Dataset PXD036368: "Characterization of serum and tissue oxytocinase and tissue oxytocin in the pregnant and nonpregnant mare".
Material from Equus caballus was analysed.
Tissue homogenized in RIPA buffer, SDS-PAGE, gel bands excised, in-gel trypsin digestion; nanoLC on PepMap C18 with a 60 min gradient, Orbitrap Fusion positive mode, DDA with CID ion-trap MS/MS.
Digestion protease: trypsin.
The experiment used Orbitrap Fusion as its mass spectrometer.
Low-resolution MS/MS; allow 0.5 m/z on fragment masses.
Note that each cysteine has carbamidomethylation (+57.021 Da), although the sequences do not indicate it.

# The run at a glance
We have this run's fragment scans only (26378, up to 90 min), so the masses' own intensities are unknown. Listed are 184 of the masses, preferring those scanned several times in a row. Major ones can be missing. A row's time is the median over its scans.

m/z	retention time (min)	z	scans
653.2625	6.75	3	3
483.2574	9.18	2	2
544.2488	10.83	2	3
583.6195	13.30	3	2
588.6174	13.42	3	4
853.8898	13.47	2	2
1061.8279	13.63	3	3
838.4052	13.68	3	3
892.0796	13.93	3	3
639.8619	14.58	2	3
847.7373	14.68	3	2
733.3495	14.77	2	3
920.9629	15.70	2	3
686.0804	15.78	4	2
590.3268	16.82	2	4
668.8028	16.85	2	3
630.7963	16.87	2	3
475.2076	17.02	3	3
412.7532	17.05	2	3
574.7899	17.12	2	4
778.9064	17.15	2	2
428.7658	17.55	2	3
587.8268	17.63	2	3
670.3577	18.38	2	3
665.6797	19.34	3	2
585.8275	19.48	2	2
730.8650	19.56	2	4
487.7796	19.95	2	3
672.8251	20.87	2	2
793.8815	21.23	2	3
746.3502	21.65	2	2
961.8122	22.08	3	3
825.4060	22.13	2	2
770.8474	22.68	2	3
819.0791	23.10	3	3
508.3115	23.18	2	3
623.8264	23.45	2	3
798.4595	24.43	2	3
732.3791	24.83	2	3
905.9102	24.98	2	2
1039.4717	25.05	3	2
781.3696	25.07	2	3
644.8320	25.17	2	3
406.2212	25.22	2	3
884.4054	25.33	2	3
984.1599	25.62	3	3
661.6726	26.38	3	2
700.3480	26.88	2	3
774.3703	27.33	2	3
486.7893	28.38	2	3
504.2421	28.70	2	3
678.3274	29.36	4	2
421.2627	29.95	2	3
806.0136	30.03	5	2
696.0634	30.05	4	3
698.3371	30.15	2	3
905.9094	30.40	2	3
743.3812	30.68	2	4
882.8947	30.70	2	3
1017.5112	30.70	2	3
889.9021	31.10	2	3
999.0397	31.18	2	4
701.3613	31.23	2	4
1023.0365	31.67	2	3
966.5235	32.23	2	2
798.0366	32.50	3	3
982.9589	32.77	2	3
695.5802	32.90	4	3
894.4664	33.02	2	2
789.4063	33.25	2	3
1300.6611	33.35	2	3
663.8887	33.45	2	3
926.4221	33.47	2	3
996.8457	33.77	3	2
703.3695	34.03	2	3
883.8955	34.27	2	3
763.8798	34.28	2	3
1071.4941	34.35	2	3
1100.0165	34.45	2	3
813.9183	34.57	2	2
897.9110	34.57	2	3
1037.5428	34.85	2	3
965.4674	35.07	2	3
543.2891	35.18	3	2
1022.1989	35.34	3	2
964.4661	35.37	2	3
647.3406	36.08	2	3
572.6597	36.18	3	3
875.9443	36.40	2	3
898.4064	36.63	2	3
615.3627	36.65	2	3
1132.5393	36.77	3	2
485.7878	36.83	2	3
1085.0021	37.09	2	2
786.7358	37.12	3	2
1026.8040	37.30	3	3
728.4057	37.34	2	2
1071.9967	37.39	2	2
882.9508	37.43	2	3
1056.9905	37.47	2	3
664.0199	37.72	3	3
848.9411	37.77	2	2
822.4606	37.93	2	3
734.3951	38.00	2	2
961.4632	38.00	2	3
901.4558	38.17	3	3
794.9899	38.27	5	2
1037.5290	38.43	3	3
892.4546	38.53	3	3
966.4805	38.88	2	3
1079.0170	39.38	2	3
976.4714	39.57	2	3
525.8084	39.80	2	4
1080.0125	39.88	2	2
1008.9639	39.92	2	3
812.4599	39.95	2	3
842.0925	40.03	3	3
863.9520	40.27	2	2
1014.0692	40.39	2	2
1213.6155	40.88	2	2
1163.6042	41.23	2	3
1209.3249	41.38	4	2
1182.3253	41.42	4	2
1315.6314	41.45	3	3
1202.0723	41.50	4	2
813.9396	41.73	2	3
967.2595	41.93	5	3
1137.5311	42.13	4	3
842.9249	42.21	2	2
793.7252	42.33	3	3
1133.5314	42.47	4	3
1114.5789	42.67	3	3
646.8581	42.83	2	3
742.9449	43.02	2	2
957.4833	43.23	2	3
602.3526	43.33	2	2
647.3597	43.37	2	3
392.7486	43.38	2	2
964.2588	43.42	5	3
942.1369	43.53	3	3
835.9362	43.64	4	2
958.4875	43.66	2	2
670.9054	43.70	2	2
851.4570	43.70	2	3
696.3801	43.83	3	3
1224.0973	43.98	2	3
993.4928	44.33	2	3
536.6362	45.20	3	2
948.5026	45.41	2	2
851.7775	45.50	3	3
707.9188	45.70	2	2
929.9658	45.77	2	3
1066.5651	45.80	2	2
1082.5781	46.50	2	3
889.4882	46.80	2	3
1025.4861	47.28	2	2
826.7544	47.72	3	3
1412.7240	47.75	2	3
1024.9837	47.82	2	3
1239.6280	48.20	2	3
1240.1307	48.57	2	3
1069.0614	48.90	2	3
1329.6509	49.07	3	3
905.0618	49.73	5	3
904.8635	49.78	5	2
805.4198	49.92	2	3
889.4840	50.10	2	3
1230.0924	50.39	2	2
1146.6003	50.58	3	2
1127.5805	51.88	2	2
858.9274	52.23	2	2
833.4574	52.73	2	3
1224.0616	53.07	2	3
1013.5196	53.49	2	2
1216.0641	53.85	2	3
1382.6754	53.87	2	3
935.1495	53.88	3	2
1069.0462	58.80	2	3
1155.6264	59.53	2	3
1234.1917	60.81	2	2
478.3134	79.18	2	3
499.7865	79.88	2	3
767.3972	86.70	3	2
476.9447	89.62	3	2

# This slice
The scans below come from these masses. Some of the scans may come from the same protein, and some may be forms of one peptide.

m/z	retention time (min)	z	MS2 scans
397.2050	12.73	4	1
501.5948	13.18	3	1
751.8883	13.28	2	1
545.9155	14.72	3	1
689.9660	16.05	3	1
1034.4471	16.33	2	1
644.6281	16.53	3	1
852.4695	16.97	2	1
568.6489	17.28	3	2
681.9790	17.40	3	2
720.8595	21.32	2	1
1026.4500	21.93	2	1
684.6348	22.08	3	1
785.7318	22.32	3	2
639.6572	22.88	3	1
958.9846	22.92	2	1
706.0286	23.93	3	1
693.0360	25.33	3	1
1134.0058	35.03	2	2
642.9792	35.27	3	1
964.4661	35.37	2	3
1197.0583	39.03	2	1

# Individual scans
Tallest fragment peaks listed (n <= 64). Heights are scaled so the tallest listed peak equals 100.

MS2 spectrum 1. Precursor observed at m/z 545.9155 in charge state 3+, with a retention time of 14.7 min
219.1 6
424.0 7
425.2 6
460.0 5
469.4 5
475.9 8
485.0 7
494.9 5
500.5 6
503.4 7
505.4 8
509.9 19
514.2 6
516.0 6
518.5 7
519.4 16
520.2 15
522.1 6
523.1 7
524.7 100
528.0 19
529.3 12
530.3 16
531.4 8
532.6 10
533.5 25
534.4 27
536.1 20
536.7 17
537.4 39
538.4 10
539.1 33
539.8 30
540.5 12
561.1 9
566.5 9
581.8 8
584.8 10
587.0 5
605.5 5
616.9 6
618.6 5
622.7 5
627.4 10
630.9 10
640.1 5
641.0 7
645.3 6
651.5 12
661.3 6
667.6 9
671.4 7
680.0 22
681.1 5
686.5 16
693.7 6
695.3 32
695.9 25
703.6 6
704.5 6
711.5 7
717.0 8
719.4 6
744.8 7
Ions assigned: y5 = 519.4 | y7 +AE = 719.4 | y9 2+ +FA = 469.4 | y11 2+ +GH = 566.5 | y12 2+ +E = 630.9 | y13 2+ +E = 695.3 | y13-H2O 2+ = 686.5 | a2 = 219.1 | precursor-H2O 3+ = 539.8
Top candidate: M[+15.9949]VEEGHFAAEDVASK
Assignment confidence: secure
Source protein: Spectrin alpha, erythrocytic 1 (SPTA1, F6ZK25)

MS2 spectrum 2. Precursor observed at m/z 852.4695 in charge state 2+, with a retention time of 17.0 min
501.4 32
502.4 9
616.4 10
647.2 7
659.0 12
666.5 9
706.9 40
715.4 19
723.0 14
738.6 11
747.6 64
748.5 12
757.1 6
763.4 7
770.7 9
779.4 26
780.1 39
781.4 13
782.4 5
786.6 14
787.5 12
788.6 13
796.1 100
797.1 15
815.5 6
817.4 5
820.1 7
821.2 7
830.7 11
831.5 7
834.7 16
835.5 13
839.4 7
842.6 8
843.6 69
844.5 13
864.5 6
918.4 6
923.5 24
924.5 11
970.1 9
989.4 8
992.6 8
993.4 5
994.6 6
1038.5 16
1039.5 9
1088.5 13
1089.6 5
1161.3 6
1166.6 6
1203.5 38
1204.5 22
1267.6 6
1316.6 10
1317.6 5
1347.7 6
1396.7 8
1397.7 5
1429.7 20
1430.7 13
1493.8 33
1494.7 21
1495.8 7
Ions assigned: y4 = 501.4 | y5 +D = 616.4 | y6 +V = 715.4 | y7 +A = 786.6 | y8 +H = 923.5 | y9 +D = 1038.5 | y10 +K = 1166.6 | y11 +T = 1267.6 | y12 +E = 1396.7 | y13 +P = 1493.8 | y13 2+ = 747.6 | y14 2+ +P = 796.1 | b6 = 666.5 | b7 +D = 781.4 | b8 +H = 918.4 | b9 +A = 989.4 | b10 +V = 1088.5 | b11 +D = 1203.5 | b12 +L = 1316.6 | b12 2+ = 659.0 | b13 +I = 1429.7 | b14 2+ +Q = 779.4 | b7-H2O = 763.4 | precursor-H2O 2+ = 843.6 | y4 iso1 = 502.4 | b7 iso1 = 782.4 | y8 iso1 = 924.5 | y9 iso1 = 1039.5 | b10 iso1 = 1089.6 | b11 iso1 = 1204.5 | b12 iso1 = 1317.6 | y12 iso1 = 1397.7 | b13 iso1 = 1430.7 | y13 iso1 = 1494.7
Top candidate: LPPETKDHAVDLIQK
Assignment confidence: secure
Source protein: C4a anaphylatoxin (LOC100059239, A0A9L0R7H5)

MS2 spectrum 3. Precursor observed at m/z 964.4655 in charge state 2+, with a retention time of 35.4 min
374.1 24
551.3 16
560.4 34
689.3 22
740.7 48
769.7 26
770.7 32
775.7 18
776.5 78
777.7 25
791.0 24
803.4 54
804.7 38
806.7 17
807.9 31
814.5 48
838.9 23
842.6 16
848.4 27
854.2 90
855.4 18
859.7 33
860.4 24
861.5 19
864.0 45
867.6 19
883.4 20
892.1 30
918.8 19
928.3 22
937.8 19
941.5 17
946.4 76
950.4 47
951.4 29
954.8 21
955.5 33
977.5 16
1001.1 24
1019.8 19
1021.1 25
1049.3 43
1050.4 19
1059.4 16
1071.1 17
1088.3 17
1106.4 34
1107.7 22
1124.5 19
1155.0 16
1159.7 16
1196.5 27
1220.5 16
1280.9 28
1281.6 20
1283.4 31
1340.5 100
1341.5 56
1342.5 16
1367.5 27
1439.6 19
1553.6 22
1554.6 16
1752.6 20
Ions assigned: y3 +AQR = 374.1 | y5 +GE = 560.4 | y6 +E = 689.3 | y7 +N = 803.4 | y8 +F = 950.4 | y9 +V = 1049.3 | y10 +M[+15.9949] = 1196.5 | y11 +S = 1283.4 | y12 +G = 1340.5 | y13 +V = 1439.6 | y14 2+ +T = 770.7 | y15 2+ +S = 814.5 | y16 2+ +V = 864.0 | b10 = 977.5 | b11 +F = 1124.5 | b13 +NE = 1367.5 | b15 +GE = 1553.6 | b17 +AQ = 1752.6 | b9-H2O = 860.4 | b11-H2O = 1106.4 | b12-H2O = 1220.5 | precursor-H2O 2+ = 954.8 | y8 iso1 = 951.4 | y9 iso1 = 1050.4 | y12 iso1 = 1341.5 | b15 iso1 = 1554.6
Top candidate: SLVSTVGSM[+15.9949]VFNEGEAQR via the M+1 peak
Assignment confidence: secure
Source protein: Ribosome-binding protein 1 (RRBP1, F7D6B3)

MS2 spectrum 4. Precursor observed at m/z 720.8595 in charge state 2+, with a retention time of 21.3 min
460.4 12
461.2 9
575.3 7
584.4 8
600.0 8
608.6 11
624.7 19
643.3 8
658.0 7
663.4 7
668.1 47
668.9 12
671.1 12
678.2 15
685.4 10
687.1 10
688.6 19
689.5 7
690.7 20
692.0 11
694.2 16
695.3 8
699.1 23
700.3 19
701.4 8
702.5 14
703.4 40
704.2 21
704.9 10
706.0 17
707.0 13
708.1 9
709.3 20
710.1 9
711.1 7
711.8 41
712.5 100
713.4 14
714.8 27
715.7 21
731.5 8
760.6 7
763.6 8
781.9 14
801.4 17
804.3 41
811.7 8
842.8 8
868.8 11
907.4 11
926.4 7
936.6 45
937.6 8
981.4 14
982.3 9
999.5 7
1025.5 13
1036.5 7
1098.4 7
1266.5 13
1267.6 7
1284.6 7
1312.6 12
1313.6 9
Ions assigned: y4 = 460.4 | y5 +D = 575.3 | y7 +QG = 760.6 | y8 +F = 907.4 | y9 +E = 1036.5 | y11 +FE = 1312.6 | b8 = 981.4 | b11 +LTA = 1266.5 | b5-H2O = 663.4 | precursor-H2O 2+ = 711.8 | b8 iso1 = 982.3 | b11 iso1 = 1267.6 | y11 iso1 = 1313.6
Top candidate: KFEEFQGDLTAR
Assignment confidence: secure
Source protein: Spectrin alpha, erythrocytic 1 (SPTA1, F6ZK25)

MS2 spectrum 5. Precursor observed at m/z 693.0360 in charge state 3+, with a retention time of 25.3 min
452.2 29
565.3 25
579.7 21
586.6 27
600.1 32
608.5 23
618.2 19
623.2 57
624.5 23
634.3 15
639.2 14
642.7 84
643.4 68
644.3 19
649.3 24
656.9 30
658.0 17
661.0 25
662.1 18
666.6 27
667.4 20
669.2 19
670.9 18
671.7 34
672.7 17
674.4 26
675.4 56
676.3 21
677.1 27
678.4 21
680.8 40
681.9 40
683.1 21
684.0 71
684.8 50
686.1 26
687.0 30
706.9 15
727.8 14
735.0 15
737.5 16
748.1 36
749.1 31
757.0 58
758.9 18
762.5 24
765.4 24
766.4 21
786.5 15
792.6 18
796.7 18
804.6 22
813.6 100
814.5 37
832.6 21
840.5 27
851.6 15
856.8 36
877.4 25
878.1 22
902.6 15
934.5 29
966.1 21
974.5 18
Ions assigned: y10 2+ = 600.1 | y11 2+ +S = 643.4 | y13 2+ +QV = 757.0 | y14 2+ +L = 813.6 | y15 2+ +Q = 877.4 | y16 3+ +L = 623.2 | b4 = 452.2 | b5 +L = 565.3 | b12 2+ = 680.8 | b17 2+ = 966.1 | y7 or y14-H2O 2+ = 804.6
Top candidate: [-17.0265]-QVLQLQVSHKESEEALQK
Assignment confidence: secure
Source protein: Ribosome-binding protein 1 (RRBP1, F7D6B3)

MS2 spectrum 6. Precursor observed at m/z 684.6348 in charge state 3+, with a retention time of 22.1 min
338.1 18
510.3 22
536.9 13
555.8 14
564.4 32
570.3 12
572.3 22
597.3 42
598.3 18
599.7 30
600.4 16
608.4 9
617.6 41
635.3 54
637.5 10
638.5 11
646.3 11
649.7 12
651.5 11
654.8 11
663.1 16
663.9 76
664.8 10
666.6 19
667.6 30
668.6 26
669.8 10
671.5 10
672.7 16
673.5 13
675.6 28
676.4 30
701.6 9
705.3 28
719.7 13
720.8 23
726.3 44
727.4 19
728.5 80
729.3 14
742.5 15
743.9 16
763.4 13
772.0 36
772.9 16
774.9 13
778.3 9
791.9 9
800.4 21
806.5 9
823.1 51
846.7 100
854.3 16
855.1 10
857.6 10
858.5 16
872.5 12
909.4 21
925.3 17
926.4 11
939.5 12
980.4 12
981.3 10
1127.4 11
Ions assigned: y2 +YR = 338.1 | y4 +GD = 510.3 | y5 +S = 597.3 | y6 +E = 726.3 | y7 +Q = 854.3 | y8 +A = 925.3 | y9 2+ +M[+15.9949] = 536.9 | y10 2+ +A = 572.3 | b7 = 778.3 | b8 +M = 909.4 | b10 +AM[+15.9949] = 1127.4 | b10 2+ = 564.4 | b11 2+ +A = 599.7 | b12 2+ +Q = 663.9 | b13 2+ +E = 728.5 | b14 2+ +S = 772.0 | b17 2+ +GDY = 939.5 | b12-H2O 2+ = 654.8 | y5 iso1 = 598.3 | y6 iso1 = 727.4 | y7 iso1 = 855.1 | y8 iso1 = 926.4
Top candidate: NIAHDNLMAM[+15.9949]AQESGDYR
Assignment confidence: secure
Source protein: C4a anaphylatoxin (LOC100059239, A0A9L0R7H5)

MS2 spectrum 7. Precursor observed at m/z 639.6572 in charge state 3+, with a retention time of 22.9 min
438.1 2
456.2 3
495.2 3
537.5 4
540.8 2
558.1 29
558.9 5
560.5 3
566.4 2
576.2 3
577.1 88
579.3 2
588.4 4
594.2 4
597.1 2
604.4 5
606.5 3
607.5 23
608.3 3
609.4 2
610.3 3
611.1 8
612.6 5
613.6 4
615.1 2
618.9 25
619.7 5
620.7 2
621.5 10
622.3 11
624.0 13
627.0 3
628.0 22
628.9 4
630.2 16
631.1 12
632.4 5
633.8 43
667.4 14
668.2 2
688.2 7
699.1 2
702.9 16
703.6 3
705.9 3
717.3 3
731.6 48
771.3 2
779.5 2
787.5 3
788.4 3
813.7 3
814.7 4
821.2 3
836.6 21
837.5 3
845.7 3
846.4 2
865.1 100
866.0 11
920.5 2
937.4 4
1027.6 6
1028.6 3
Ions assigned: y11 2+ = 624.0 | y12 2+ +S = 667.4 | y13 2+ +A = 702.9 | y14 2+ +G = 731.6 | y16 2+ +PL = 836.6 | y16 3+ = 558.1 | y17 2+ +G = 865.1 | y17 3+ = 577.1 | b5 = 456.2 | b14 2+ = 622.3 | precursor-H2O 3+ = 633.8
Top candidate: STGPLGASAAEEATELKER
Assignment confidence: secure
Source protein: Ribosome-binding protein 1 (RRBP1, F7D6B3)

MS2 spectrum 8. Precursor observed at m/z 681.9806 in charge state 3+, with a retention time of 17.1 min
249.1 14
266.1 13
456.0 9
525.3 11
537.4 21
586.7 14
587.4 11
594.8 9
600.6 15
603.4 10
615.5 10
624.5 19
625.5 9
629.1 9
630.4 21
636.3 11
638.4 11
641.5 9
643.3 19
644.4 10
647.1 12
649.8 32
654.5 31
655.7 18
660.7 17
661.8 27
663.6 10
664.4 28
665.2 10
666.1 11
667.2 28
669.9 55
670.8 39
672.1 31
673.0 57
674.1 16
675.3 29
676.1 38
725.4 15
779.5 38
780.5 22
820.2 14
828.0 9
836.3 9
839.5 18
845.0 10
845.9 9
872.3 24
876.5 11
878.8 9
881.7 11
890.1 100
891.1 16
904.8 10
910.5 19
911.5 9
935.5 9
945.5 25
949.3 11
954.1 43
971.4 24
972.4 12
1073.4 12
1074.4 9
Ions assigned: y4 = 525.3 | y5 +E = 654.5 | y6 +A = 725.4 | y8 +GQ = 910.5 | y8 2+ = 456.0 | y9 +Y = 1073.4 | y9 2+ = 537.4 | y14 2+ = 839.5 | y15 2+ +T = 890.1 | y16 2+ +Q = 954.1 | b2 +HQ = 266.1 | b5 +TFE = 643.3 | b7 +ND = 872.3 | b8 +V = 971.4 | b15 2+ = 878.8 | b16 2+ +N = 935.5 | precursor-H2O 3+ = 676.1 | y8 iso1 = 911.5 | b8 iso1 = 972.4 | y9 iso1 = 1074.4
Top candidate: HQTFENDVYGQAEHVNR
Assignment confidence: secure
Source protein: Spectrin alpha, erythrocytic 1 (SPTA1, F6ZK25)

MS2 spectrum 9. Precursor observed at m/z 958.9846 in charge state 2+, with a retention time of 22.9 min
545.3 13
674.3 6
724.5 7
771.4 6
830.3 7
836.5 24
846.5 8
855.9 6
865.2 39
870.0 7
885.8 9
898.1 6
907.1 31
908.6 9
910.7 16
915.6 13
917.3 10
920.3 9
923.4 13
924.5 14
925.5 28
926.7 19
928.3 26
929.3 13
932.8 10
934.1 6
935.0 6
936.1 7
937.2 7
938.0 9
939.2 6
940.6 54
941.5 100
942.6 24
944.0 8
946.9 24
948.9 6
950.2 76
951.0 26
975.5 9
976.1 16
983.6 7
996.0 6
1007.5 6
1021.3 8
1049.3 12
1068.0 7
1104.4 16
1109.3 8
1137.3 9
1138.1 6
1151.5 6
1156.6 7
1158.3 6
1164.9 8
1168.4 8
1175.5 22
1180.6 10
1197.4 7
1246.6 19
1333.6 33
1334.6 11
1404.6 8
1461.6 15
Ions assigned: y4 = 545.3 | y5 +E = 674.3 | y7 +AT = 846.5 | y8 +E = 975.5 | y9 +E = 1104.4 | y10 +A = 1175.5 | y11 +A = 1246.6 | y12 +S = 1333.6 | y13 +A = 1404.6 | y14 +G = 1461.6 | y16 2+ +PL = 836.5 | y17 2+ +G = 865.2 | y18 2+ +T = 915.6 | y17-H2O 2+ = 855.9 | precursor-H2O 2+ = 950.2 | y12 iso1 = 1334.6
Top candidate: STGPLGASAAEEATELKER
Assignment confidence: secure
Source protein: Ribosome-binding protein 1 (RRBP1, F7D6B3)

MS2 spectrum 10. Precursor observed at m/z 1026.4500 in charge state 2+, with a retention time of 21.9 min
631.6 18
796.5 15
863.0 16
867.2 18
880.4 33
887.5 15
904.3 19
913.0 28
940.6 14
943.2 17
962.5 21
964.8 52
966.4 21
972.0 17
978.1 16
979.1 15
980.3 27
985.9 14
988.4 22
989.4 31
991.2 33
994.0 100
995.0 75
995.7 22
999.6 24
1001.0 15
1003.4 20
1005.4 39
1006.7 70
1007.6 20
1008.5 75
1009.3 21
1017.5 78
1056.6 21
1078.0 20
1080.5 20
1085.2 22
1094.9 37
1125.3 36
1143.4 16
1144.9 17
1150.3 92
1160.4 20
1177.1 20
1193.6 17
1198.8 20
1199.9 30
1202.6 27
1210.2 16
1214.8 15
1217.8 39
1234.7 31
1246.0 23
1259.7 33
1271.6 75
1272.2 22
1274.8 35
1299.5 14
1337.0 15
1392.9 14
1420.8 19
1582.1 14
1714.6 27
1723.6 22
Ions assigned: y10 = 1143.4 | y16 2+ = 913.0 | b9 = 980.3 | b16 = 1714.6 | b9-H2O = 962.5 | precursor-H2O 2+ = 1017.5
Top candidate: NIAHDNLMAM[+15.9949]AQESGDYR
Assignment confidence: favoured
Close rivals: NIAHDNLM[+15.9949]AMAQESGDYR (outside chance)
Positional isomers that this scan does not fully resolve.
Source protein: C4a anaphylatoxin (LOC100059239, A0A9L0R7H5)

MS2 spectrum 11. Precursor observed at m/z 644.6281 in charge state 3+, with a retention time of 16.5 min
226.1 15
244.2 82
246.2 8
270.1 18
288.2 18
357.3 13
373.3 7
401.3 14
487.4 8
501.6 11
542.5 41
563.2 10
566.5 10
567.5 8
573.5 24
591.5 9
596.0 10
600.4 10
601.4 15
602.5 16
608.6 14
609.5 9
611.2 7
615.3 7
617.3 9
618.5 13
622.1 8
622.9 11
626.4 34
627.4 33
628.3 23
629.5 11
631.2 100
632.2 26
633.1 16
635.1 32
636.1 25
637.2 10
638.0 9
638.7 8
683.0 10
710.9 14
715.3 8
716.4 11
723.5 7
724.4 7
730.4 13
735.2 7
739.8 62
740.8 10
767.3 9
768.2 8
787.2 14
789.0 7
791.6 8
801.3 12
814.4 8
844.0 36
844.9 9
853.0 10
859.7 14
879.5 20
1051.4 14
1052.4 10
Ions assigned: y2 +AR = 246.2 | y4 +QL = 487.4 | y4 2+ = 244.2 | y5 +Q = 615.3 | y6 +D = 730.4 | y7 +A = 801.3 | y7 2+ = 401.3 | b7 = 716.4 | b11 2+ = 566.5 | b14 2+ +ADQ = 723.5 | b15 2+ +Q = 787.2 | b16 2+ +L = 844.0 | b17 2+ +A = 879.5 | b10 2+ or y9 2+ = 501.6 | precursor-H2O 3+ = 638.7
Top candidate: DGQDTQASQAEADQQLAR
Assignment confidence: probable
Source protein: Ribosome-binding protein 1 (RRBP1, F7D6B3)

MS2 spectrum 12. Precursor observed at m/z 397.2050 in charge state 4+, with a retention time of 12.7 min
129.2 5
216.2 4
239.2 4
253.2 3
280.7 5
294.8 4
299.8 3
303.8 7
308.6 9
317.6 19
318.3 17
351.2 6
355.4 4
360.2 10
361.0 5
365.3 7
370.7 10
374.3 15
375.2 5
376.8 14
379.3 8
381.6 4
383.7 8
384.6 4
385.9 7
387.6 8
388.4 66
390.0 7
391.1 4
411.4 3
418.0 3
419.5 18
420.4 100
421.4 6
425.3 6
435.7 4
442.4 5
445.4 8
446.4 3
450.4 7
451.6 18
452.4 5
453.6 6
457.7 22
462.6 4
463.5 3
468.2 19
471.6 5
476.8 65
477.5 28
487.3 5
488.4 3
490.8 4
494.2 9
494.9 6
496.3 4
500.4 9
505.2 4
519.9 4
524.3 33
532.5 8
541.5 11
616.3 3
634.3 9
Ions assigned: y3 +QLK = 388.4 | y4 +G = 445.4 | y7 2+ +GLH = 376.8 | y8 2+ +S = 420.4 | y9 2+ +L = 476.8 | y10 2+ +E = 541.5 | y12 3+ +CE = 457.7 | b2 +SK = 216.2 | b4 +CE = 505.2 | b5 +E = 634.3 | b5 2+ = 317.6 | b6 2+ +L = 374.3 | y10-H2O 2+ = 532.5
Top candidate: SKCEELSGLHGQLK
Assignment confidence: secure
Source protein: Ribosome-binding protein 1 (RRBP1, F7D6B3)

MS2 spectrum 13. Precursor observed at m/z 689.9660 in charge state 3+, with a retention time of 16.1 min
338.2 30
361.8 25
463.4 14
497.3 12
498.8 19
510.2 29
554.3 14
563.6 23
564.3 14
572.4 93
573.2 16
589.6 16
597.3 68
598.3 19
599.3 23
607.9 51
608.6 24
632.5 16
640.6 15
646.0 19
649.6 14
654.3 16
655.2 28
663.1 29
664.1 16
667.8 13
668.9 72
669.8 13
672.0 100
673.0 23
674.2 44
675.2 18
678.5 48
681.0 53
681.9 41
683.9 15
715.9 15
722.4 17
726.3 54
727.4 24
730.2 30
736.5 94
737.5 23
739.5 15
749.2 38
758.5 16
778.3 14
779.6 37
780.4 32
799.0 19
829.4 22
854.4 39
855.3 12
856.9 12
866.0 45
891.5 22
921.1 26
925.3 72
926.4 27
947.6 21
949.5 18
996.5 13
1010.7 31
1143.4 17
Relative to scan 6, this peptide measures about 15.99 Da heavier. The peaks in common include that scan's b7, y2, y4, y5, y6 and y7. Shifted by that mass, divided by the ion's charge: that scan's b11 2+ to 607.9, b12 2+ to 672.0, b13 2+ to 736.5, b14 2+ to 779.6, b17 2+ to 947.6.
Ions assigned: y2 +YR = 338.2 | y4 +GD = 510.2 | y5 +S = 597.3 | y6 +E = 726.3 | y7 +Q = 854.4 | y11 2+ = 646.0 | y16 2+ = 921.1 | b7 = 778.3 | b9 +M[+15.9949]A = 996.5 | b9 2+ = 498.8 | b11 2+ +M[+15.9949]A = 607.9 | b12 2+ +Q = 672.0 | b13 2+ +E = 736.5 | b14 2+ +S = 779.6 | b16 2+ +GD = 866.0 | b17 2+ +Y = 947.6 | b16-H2O 2+ = 856.9 | b8 2+ or y8 2+ = 463.4 | y10 2+ or b10 2+ = 572.4 | y8 or b8 = 925.3 | y10 or b10 = 1143.4 | y5 iso1 = 598.3 | y6 iso1 = 727.4 | y7 iso1 = 855.3
Top candidate: NIAHDNLM[+15.9949]AM[+15.9949]AQESGDYR
Assignment confidence: secure
Source protein: C4a anaphylatoxin (LOC100059239, A0A9L0R7H5)

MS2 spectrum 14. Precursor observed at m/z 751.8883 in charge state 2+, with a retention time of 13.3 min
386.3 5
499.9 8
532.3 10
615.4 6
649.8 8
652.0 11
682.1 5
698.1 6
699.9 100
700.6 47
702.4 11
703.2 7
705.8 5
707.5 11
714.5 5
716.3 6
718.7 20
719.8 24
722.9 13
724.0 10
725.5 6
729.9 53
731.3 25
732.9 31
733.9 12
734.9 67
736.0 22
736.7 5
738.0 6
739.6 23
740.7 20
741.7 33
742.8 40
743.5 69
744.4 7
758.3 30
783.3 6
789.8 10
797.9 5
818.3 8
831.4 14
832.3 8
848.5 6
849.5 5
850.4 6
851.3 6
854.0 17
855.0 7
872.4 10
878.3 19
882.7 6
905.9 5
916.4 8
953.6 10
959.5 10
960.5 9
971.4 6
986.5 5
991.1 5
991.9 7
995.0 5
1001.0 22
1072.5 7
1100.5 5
Ions assigned: y4 = 532.3 | y6 +AV = 702.4 | y7 +E = 831.4 | y8 +K = 959.5 | y11 2+ +TEL = 652.0 | b8 = 872.4 | b9 +V = 971.4 | b10 +E = 1100.5 | y3-NH3 = 386.3 | b7-H2O = 783.3 | b9-H2O = 953.6 | precursor-H2O 2+ = 742.8 | y7 iso1 = 832.3
Top candidate: EATELKEAVEQQK
Assignment confidence: secure
Source protein: Ribosome-binding protein 1 (RRBP1, F7D6B3)

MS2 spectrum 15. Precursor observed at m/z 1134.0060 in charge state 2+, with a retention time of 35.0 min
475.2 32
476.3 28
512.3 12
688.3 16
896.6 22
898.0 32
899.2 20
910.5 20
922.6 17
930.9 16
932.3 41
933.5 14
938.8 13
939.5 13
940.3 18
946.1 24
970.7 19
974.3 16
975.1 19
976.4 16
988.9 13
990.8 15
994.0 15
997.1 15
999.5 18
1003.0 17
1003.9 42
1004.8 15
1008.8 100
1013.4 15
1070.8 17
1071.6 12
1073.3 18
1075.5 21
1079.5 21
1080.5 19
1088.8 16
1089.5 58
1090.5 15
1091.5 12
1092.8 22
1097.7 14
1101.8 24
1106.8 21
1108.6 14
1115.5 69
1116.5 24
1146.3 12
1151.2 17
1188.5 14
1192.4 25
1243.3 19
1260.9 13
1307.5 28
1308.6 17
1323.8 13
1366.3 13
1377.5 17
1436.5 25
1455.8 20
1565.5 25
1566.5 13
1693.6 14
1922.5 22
Ions assigned: y6 = 688.3 | y8 +DE = 932.3 | y10 +LM[+15.9949] = 1192.4 | y11 +D = 1307.5 | y12 +E = 1436.5 | y13 +E = 1565.5 | y14 +Q = 1693.6 | b9 = 1075.5 | b10 +L = 1188.5 | y18-H2O 2+ = 1089.5 | y11 iso1 = 1308.6 | y13 iso1 = 1566.5
Top candidate: AM[+15.9949]ELLQEEDLM[+15.9949]DEDDIAVR
Assignment confidence: secure
Source protein: C4a anaphylatoxin (LOC100059239, A0A9L0R7H5)

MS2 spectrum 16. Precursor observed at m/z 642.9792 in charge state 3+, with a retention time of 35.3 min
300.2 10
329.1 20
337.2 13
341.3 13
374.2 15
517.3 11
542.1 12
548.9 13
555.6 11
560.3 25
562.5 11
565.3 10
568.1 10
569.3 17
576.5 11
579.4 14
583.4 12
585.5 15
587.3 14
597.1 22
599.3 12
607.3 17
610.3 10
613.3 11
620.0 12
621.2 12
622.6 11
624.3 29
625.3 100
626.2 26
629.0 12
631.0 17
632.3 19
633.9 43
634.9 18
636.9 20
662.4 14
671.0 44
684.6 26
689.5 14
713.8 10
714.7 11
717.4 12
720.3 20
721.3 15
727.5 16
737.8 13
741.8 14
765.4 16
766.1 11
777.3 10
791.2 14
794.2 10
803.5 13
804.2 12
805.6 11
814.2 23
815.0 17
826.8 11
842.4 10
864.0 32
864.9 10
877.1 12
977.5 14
Ions assigned: y3 +AQR = 374.2 | y5 +GE = 560.3 | y6 +E = 689.5 | y7 +N = 803.5 | y12 2+ = 671.0 | y13 2+ +V = 720.3 | y16 2+ +VST = 864.0 | b3 +SLV = 300.2 | b6 +STV = 587.3 | b10 = 977.5 | b12 2+ +FN = 620.0 | b13 2+ +E = 684.6 | b17 2+ = 877.1
Top candidate: SLVSTVGSM[+15.9949]VFNEGEAQR
Assignment confidence: secure
Source protein: Ribosome-binding protein 1 (RRBP1, F7D6B3)

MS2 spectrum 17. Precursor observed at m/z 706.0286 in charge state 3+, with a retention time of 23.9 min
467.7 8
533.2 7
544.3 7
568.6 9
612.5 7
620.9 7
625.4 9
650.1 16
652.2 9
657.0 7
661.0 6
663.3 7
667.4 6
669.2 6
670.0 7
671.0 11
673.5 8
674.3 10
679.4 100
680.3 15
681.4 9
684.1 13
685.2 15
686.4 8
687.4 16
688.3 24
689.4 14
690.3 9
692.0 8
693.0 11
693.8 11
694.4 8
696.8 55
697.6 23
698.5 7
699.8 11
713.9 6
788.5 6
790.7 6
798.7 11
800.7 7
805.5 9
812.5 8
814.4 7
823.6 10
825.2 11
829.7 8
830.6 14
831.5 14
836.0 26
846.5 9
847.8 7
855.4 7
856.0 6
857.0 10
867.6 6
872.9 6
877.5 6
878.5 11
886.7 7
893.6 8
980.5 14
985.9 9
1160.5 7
Ions assigned: y7 = 893.6 | y8 +S = 980.5 | y15 2+ = 823.6 | b6 = 625.4 | b9 2+ +PPD = 467.7 | b12 2+ +SDS = 612.5 | b13 2+ +P = 661.0 | b15 2+ +LY = 798.7 | b16 2+ +L = 855.4 | b16-H2O 2+ = 846.5 | a7 = 694.4
Top candidate: KRGEPGPPDSDSPLYLPYK
Assignment confidence: secure
Source protein: Ribosome-binding protein 1 (RRBP1, F7D6B3)

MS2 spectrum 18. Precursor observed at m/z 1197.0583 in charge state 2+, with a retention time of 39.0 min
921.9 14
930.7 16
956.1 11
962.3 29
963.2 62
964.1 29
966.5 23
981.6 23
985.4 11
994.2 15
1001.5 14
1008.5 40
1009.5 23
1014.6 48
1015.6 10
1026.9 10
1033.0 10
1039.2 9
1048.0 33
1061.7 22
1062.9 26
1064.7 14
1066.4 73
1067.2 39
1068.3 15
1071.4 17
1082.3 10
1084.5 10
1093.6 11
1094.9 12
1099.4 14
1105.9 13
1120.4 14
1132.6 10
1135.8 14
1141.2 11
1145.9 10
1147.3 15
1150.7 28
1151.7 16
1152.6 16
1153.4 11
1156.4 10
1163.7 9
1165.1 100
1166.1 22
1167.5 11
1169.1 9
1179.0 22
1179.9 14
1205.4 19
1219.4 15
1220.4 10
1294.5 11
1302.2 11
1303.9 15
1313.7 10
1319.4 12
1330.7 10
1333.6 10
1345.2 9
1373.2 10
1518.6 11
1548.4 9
Ions assigned: y9 = 981.6 | y11 +TH = 1219.4 | y13 +WL = 1518.6 | y17 2+ = 930.7 | y11 iso1 = 1220.4
Top candidate: AEM[+15.9949]ADQAAAWLTHQAGFQGAFR
Assignment confidence: uncertain
Source protein: C4a anaphylatoxin (LOC100059239, A0A9L0R7H5), if the peptide is right

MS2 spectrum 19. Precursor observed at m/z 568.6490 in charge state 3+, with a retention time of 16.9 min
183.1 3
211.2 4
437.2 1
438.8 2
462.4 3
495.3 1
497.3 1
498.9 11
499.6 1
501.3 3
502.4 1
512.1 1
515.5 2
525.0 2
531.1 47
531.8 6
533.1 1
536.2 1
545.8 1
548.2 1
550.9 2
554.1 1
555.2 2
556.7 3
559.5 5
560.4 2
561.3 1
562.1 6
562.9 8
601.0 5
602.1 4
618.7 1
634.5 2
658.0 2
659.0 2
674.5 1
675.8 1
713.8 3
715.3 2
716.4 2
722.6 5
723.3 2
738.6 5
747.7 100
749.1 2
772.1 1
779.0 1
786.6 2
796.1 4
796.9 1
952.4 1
Same neutral mass as scan 2, in a different charge state and at about the same time. Recurring here: scan 2's y4, y13 2+ and y14 2+.
Ions assigned: y4 = 501.3 | y8 2+ = 462.4 | y11 2+ +TKD = 634.5 | y13 2+ +PE = 747.7 | y13 3+ = 498.9 | y14 2+ +P = 796.1 | y14 3+ = 531.1 | b2 +LP = 211.2 | y13-H2O 2+ = 738.6 | a2 = 183.1 | precursor-H2O 3+ = 562.9 | y4 iso1 = 502.4
Top candidate: LPPETKDHAVDLIQK
Assignment confidence: secure
Source protein: C4a anaphylatoxin (LOC100059239, A0A9L0R7H5)

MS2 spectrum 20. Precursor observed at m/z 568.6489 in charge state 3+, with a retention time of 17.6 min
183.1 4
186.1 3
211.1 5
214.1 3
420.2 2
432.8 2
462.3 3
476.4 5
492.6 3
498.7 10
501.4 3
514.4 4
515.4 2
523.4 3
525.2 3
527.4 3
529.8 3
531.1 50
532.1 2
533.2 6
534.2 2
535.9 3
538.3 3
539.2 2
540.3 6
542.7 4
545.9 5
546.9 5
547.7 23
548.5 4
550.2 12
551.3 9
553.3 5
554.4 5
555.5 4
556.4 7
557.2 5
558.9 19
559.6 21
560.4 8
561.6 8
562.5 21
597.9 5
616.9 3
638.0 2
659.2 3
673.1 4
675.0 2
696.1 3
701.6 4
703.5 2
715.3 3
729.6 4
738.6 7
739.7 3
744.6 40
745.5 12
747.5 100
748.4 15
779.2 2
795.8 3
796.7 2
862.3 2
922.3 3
The same precursor as scan 19. Recurring here: that scan's b2, y4, y8 2+, y13 2+, y13 3+ and y14 3+.
Ions assigned: y4 = 501.4 | y8 2+ = 462.3 | y13 2+ = 747.5 | y13 3+ = 498.7 | y14 3+ +P = 531.1 | b2 +LP = 211.1 | b5 +PET = 538.3 | precursor-H2O 3+ = 562.5
Top candidate: LPPETKDHAVDLIQK
Assignment confidence: secure
Source protein: C4a anaphylatoxin (LOC100059239, A0A9L0R7H5)

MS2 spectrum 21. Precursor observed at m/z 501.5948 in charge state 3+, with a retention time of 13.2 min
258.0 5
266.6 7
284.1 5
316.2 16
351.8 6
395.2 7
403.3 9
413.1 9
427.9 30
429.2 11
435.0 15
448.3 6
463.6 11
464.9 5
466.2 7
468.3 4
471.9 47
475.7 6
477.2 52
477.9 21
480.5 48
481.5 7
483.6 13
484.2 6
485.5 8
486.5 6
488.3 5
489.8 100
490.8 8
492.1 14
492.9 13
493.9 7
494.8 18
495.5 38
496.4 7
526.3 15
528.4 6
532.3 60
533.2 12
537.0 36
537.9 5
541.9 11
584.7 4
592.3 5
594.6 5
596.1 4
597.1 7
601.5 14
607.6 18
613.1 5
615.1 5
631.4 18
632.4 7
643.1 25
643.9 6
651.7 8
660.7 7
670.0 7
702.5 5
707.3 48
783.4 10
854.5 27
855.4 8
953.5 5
Same neutral mass as scan 14, at another charge and at about the same time. Shared peaks include that scan's y4, y6 and y11 2+.
Ions assigned: y3 +QQK = 403.3 | y4 +E = 532.3 | y5 +V = 631.4 | y5 2+ = 316.2 | y6 +A = 702.5 | y6 2+ = 351.8 | y8 2+ +KE = 480.5 | y9 2+ +L = 537.0 | y10 2+ +E = 601.5 | y11 2+ +T = 651.7 | y11 3+ = 435.0 | b11 2+ = 615.1 | b3-H2O = 284.1 | b4-H2O = 413.1 | b5-H2O = 526.3 | b7-H2O = 783.4 | b8-H2O = 854.5 | b8-H2O 2+ = 427.9 | b9-H2O = 953.5 | b9-H2O 2+ = 477.2 | b10-H2O 2+ = 541.9 | precursor-H2O 3+ = 495.5 | y4 iso1 = 533.2 | y5 iso1 = 632.4 | b8-H2O iso1 = 855.4
Top candidate: EATELKEAVEQQK
Assignment confidence: secure
Source protein: Ribosome-binding protein 1 (RRBP1, F7D6B3)

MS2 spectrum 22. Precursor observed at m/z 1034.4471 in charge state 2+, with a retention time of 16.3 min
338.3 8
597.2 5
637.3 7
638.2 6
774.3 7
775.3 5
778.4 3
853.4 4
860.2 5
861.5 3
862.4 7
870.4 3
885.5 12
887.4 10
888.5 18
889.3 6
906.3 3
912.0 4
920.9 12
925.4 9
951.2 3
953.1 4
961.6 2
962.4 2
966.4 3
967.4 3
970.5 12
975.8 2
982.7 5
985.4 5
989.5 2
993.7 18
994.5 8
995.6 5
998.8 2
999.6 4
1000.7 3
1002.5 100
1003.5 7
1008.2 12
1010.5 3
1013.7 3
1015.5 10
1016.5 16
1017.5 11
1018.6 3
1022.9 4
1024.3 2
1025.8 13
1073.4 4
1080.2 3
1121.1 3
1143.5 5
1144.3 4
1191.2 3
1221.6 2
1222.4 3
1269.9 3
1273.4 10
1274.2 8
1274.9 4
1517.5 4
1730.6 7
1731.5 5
The same neutral mass as scan 13, at another charge and at about the same time. Shared peaks include that scan's b7, y2, y5 and y16 2+.
Ions assigned: y2 +YR = 338.3 | y5 +SGD = 597.2 | y13 = 1517.5 | y15 2+ +HD = 885.5 | y16 2+ +A = 920.9 | b7 = 778.4 | b16 = 1730.6 | y11-NH3 = 1273.4 | a6 = 637.3 | y8 or b8 = 925.4 | b16 iso1 = 1731.5
Top candidate: NIAHDNLM[+15.9949]AM[+15.9949]AQESGDYR
Assignment confidence: probable
Source protein: C4a anaphylatoxin (LOC100059239, A0A9L0R7H5)

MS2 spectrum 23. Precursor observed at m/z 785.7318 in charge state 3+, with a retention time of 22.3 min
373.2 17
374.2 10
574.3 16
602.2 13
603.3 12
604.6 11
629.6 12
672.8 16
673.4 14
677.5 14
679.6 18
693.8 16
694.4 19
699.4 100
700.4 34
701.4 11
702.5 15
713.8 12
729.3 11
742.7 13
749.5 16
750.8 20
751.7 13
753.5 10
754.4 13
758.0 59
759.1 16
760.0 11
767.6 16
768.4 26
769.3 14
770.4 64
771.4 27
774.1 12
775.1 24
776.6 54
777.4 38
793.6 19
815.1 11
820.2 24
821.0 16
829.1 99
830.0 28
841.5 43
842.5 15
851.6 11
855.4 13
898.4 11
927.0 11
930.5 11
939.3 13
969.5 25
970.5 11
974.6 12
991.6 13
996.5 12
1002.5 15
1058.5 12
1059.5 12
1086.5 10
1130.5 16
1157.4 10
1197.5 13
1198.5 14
Ions assigned: y6 = 602.2 | y7 +P = 699.4 | y8 +A = 770.4 | y9 +A = 841.5 | y10 +Q = 969.5 | y13 2+ +QQQ = 677.5 | y14 2+ +F = 750.8 | b8 = 855.4 | b9 +F = 1002.5 | b10 +Q = 1130.5 | b12 2+ +QQ = 693.8 | b13 2+ +Q = 758.0 | b14 2+ +A = 793.6 | b15 2+ +A = 829.1 | b17 2+ +PV = 927.0 | b18 2+ +E = 991.6 | y7 iso1 = 700.4 | y8 iso1 = 771.4 | y9 iso1 = 842.5 | y10 iso1 = 970.5
Top candidate: ALRDQAEAFQQQQAAPVEGAAR
Assignment confidence: secure
Source protein: Spectrin alpha, erythrocytic 1 (SPTA1, F6ZK25)

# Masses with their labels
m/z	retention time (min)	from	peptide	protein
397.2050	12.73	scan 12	SKCEELSGLHGQLK	RRBP1
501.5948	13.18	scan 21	EATELKEAVEQQK	RRBP1
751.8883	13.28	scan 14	EATELKEAVEQQK	RRBP1
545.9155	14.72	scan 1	M[+15.9949]VEEGHFAAEDVASK	SPTA1
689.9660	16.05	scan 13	NIAHDNLM[+15.9949]AM[+15.9949]AQESGDYR	C4a anaphylatoxin (A0A9L0R7H5)
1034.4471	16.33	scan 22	NIAHDNLM[+15.9949]AM[+15.9949]AQESGDYR	C4a anaphylatoxin (A0A9L0R7H5)
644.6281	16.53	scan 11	DGQDTQASQAEADQQLAR	RRBP1
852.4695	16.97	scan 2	LPPETKDHAVDLIQK	C4a anaphylatoxin (A0A9L0R7H5)
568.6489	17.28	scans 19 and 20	LPPETKDHAVDLIQK	C4a anaphylatoxin (A0A9L0R7H5)
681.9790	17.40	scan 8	HQTFENDVYGQAEHVNR	SPTA1
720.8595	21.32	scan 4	KFEEFQGDLTAR	SPTA1
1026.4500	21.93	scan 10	NIAHDNLMAM[+15.9949]AQESGDYR (site uncertain)	C4a anaphylatoxin (A0A9L0R7H5)
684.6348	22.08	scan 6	NIAHDNLMAM[+15.9949]AQESGDYR	C4a anaphylatoxin (A0A9L0R7H5)
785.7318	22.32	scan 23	ALRDQAEAFQQQQAAPVEGAAR	SPTA1
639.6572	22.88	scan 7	STGPLGASAAEEATELKER	RRBP1
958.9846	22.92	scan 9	STGPLGASAAEEATELKER	RRBP1
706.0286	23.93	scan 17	KRGEPGPPDSDSPLYLPYK	RRBP1
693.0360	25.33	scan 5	[-17.0265]-QVLQLQVSHKESEEALQK	RRBP1
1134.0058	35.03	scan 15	AM[+15.9949]ELLQEEDLM[+15.9949]DEDDIAVR	C4a anaphylatoxin (A0A9L0R7H5)
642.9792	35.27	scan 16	SLVSTVGSM[+15.9949]VFNEGEAQR	RRBP1
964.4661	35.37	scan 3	SLVSTVGSM[+15.9949]VFNEGEAQR via the M+1 peak	RRBP1
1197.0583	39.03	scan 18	AEM[+15.9949]ADQAAAWLTHQAGFQGAFR (uncertain)	C4a anaphylatoxin (A0A9L0R7H5), if the peptide is right

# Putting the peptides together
- Scans 1, 4, 8 and 23: 4 peptides of Spectrin alpha, erythrocytic 1 (SPTA1, F6ZK25). These scans cover residues 190-201, 850-864, 948-969 and 1532-1548 of its 2320 residues.
- Scans 2, 6, 10, 13, 15, 19, 20 and 22: 3 peptides of C4a anaphylatoxin (LOC100059239, A0A9L0R7H5). These scans cover residues 757-775, 1037-1051 and 1211-1228 of its 1744 residues. Scan 18 may belong here too.
- Scans 3, 5, 7, 9, 11, 12, 14, 16, 17 and 21: 7 peptides of Ribosome-binding protein 1 (RRBP1, F7D6B3). These scans cover residues 662-698, 894-911, 960-973, 1000-1017, 1031-1043 and 1363-1381 of its 1439 residues.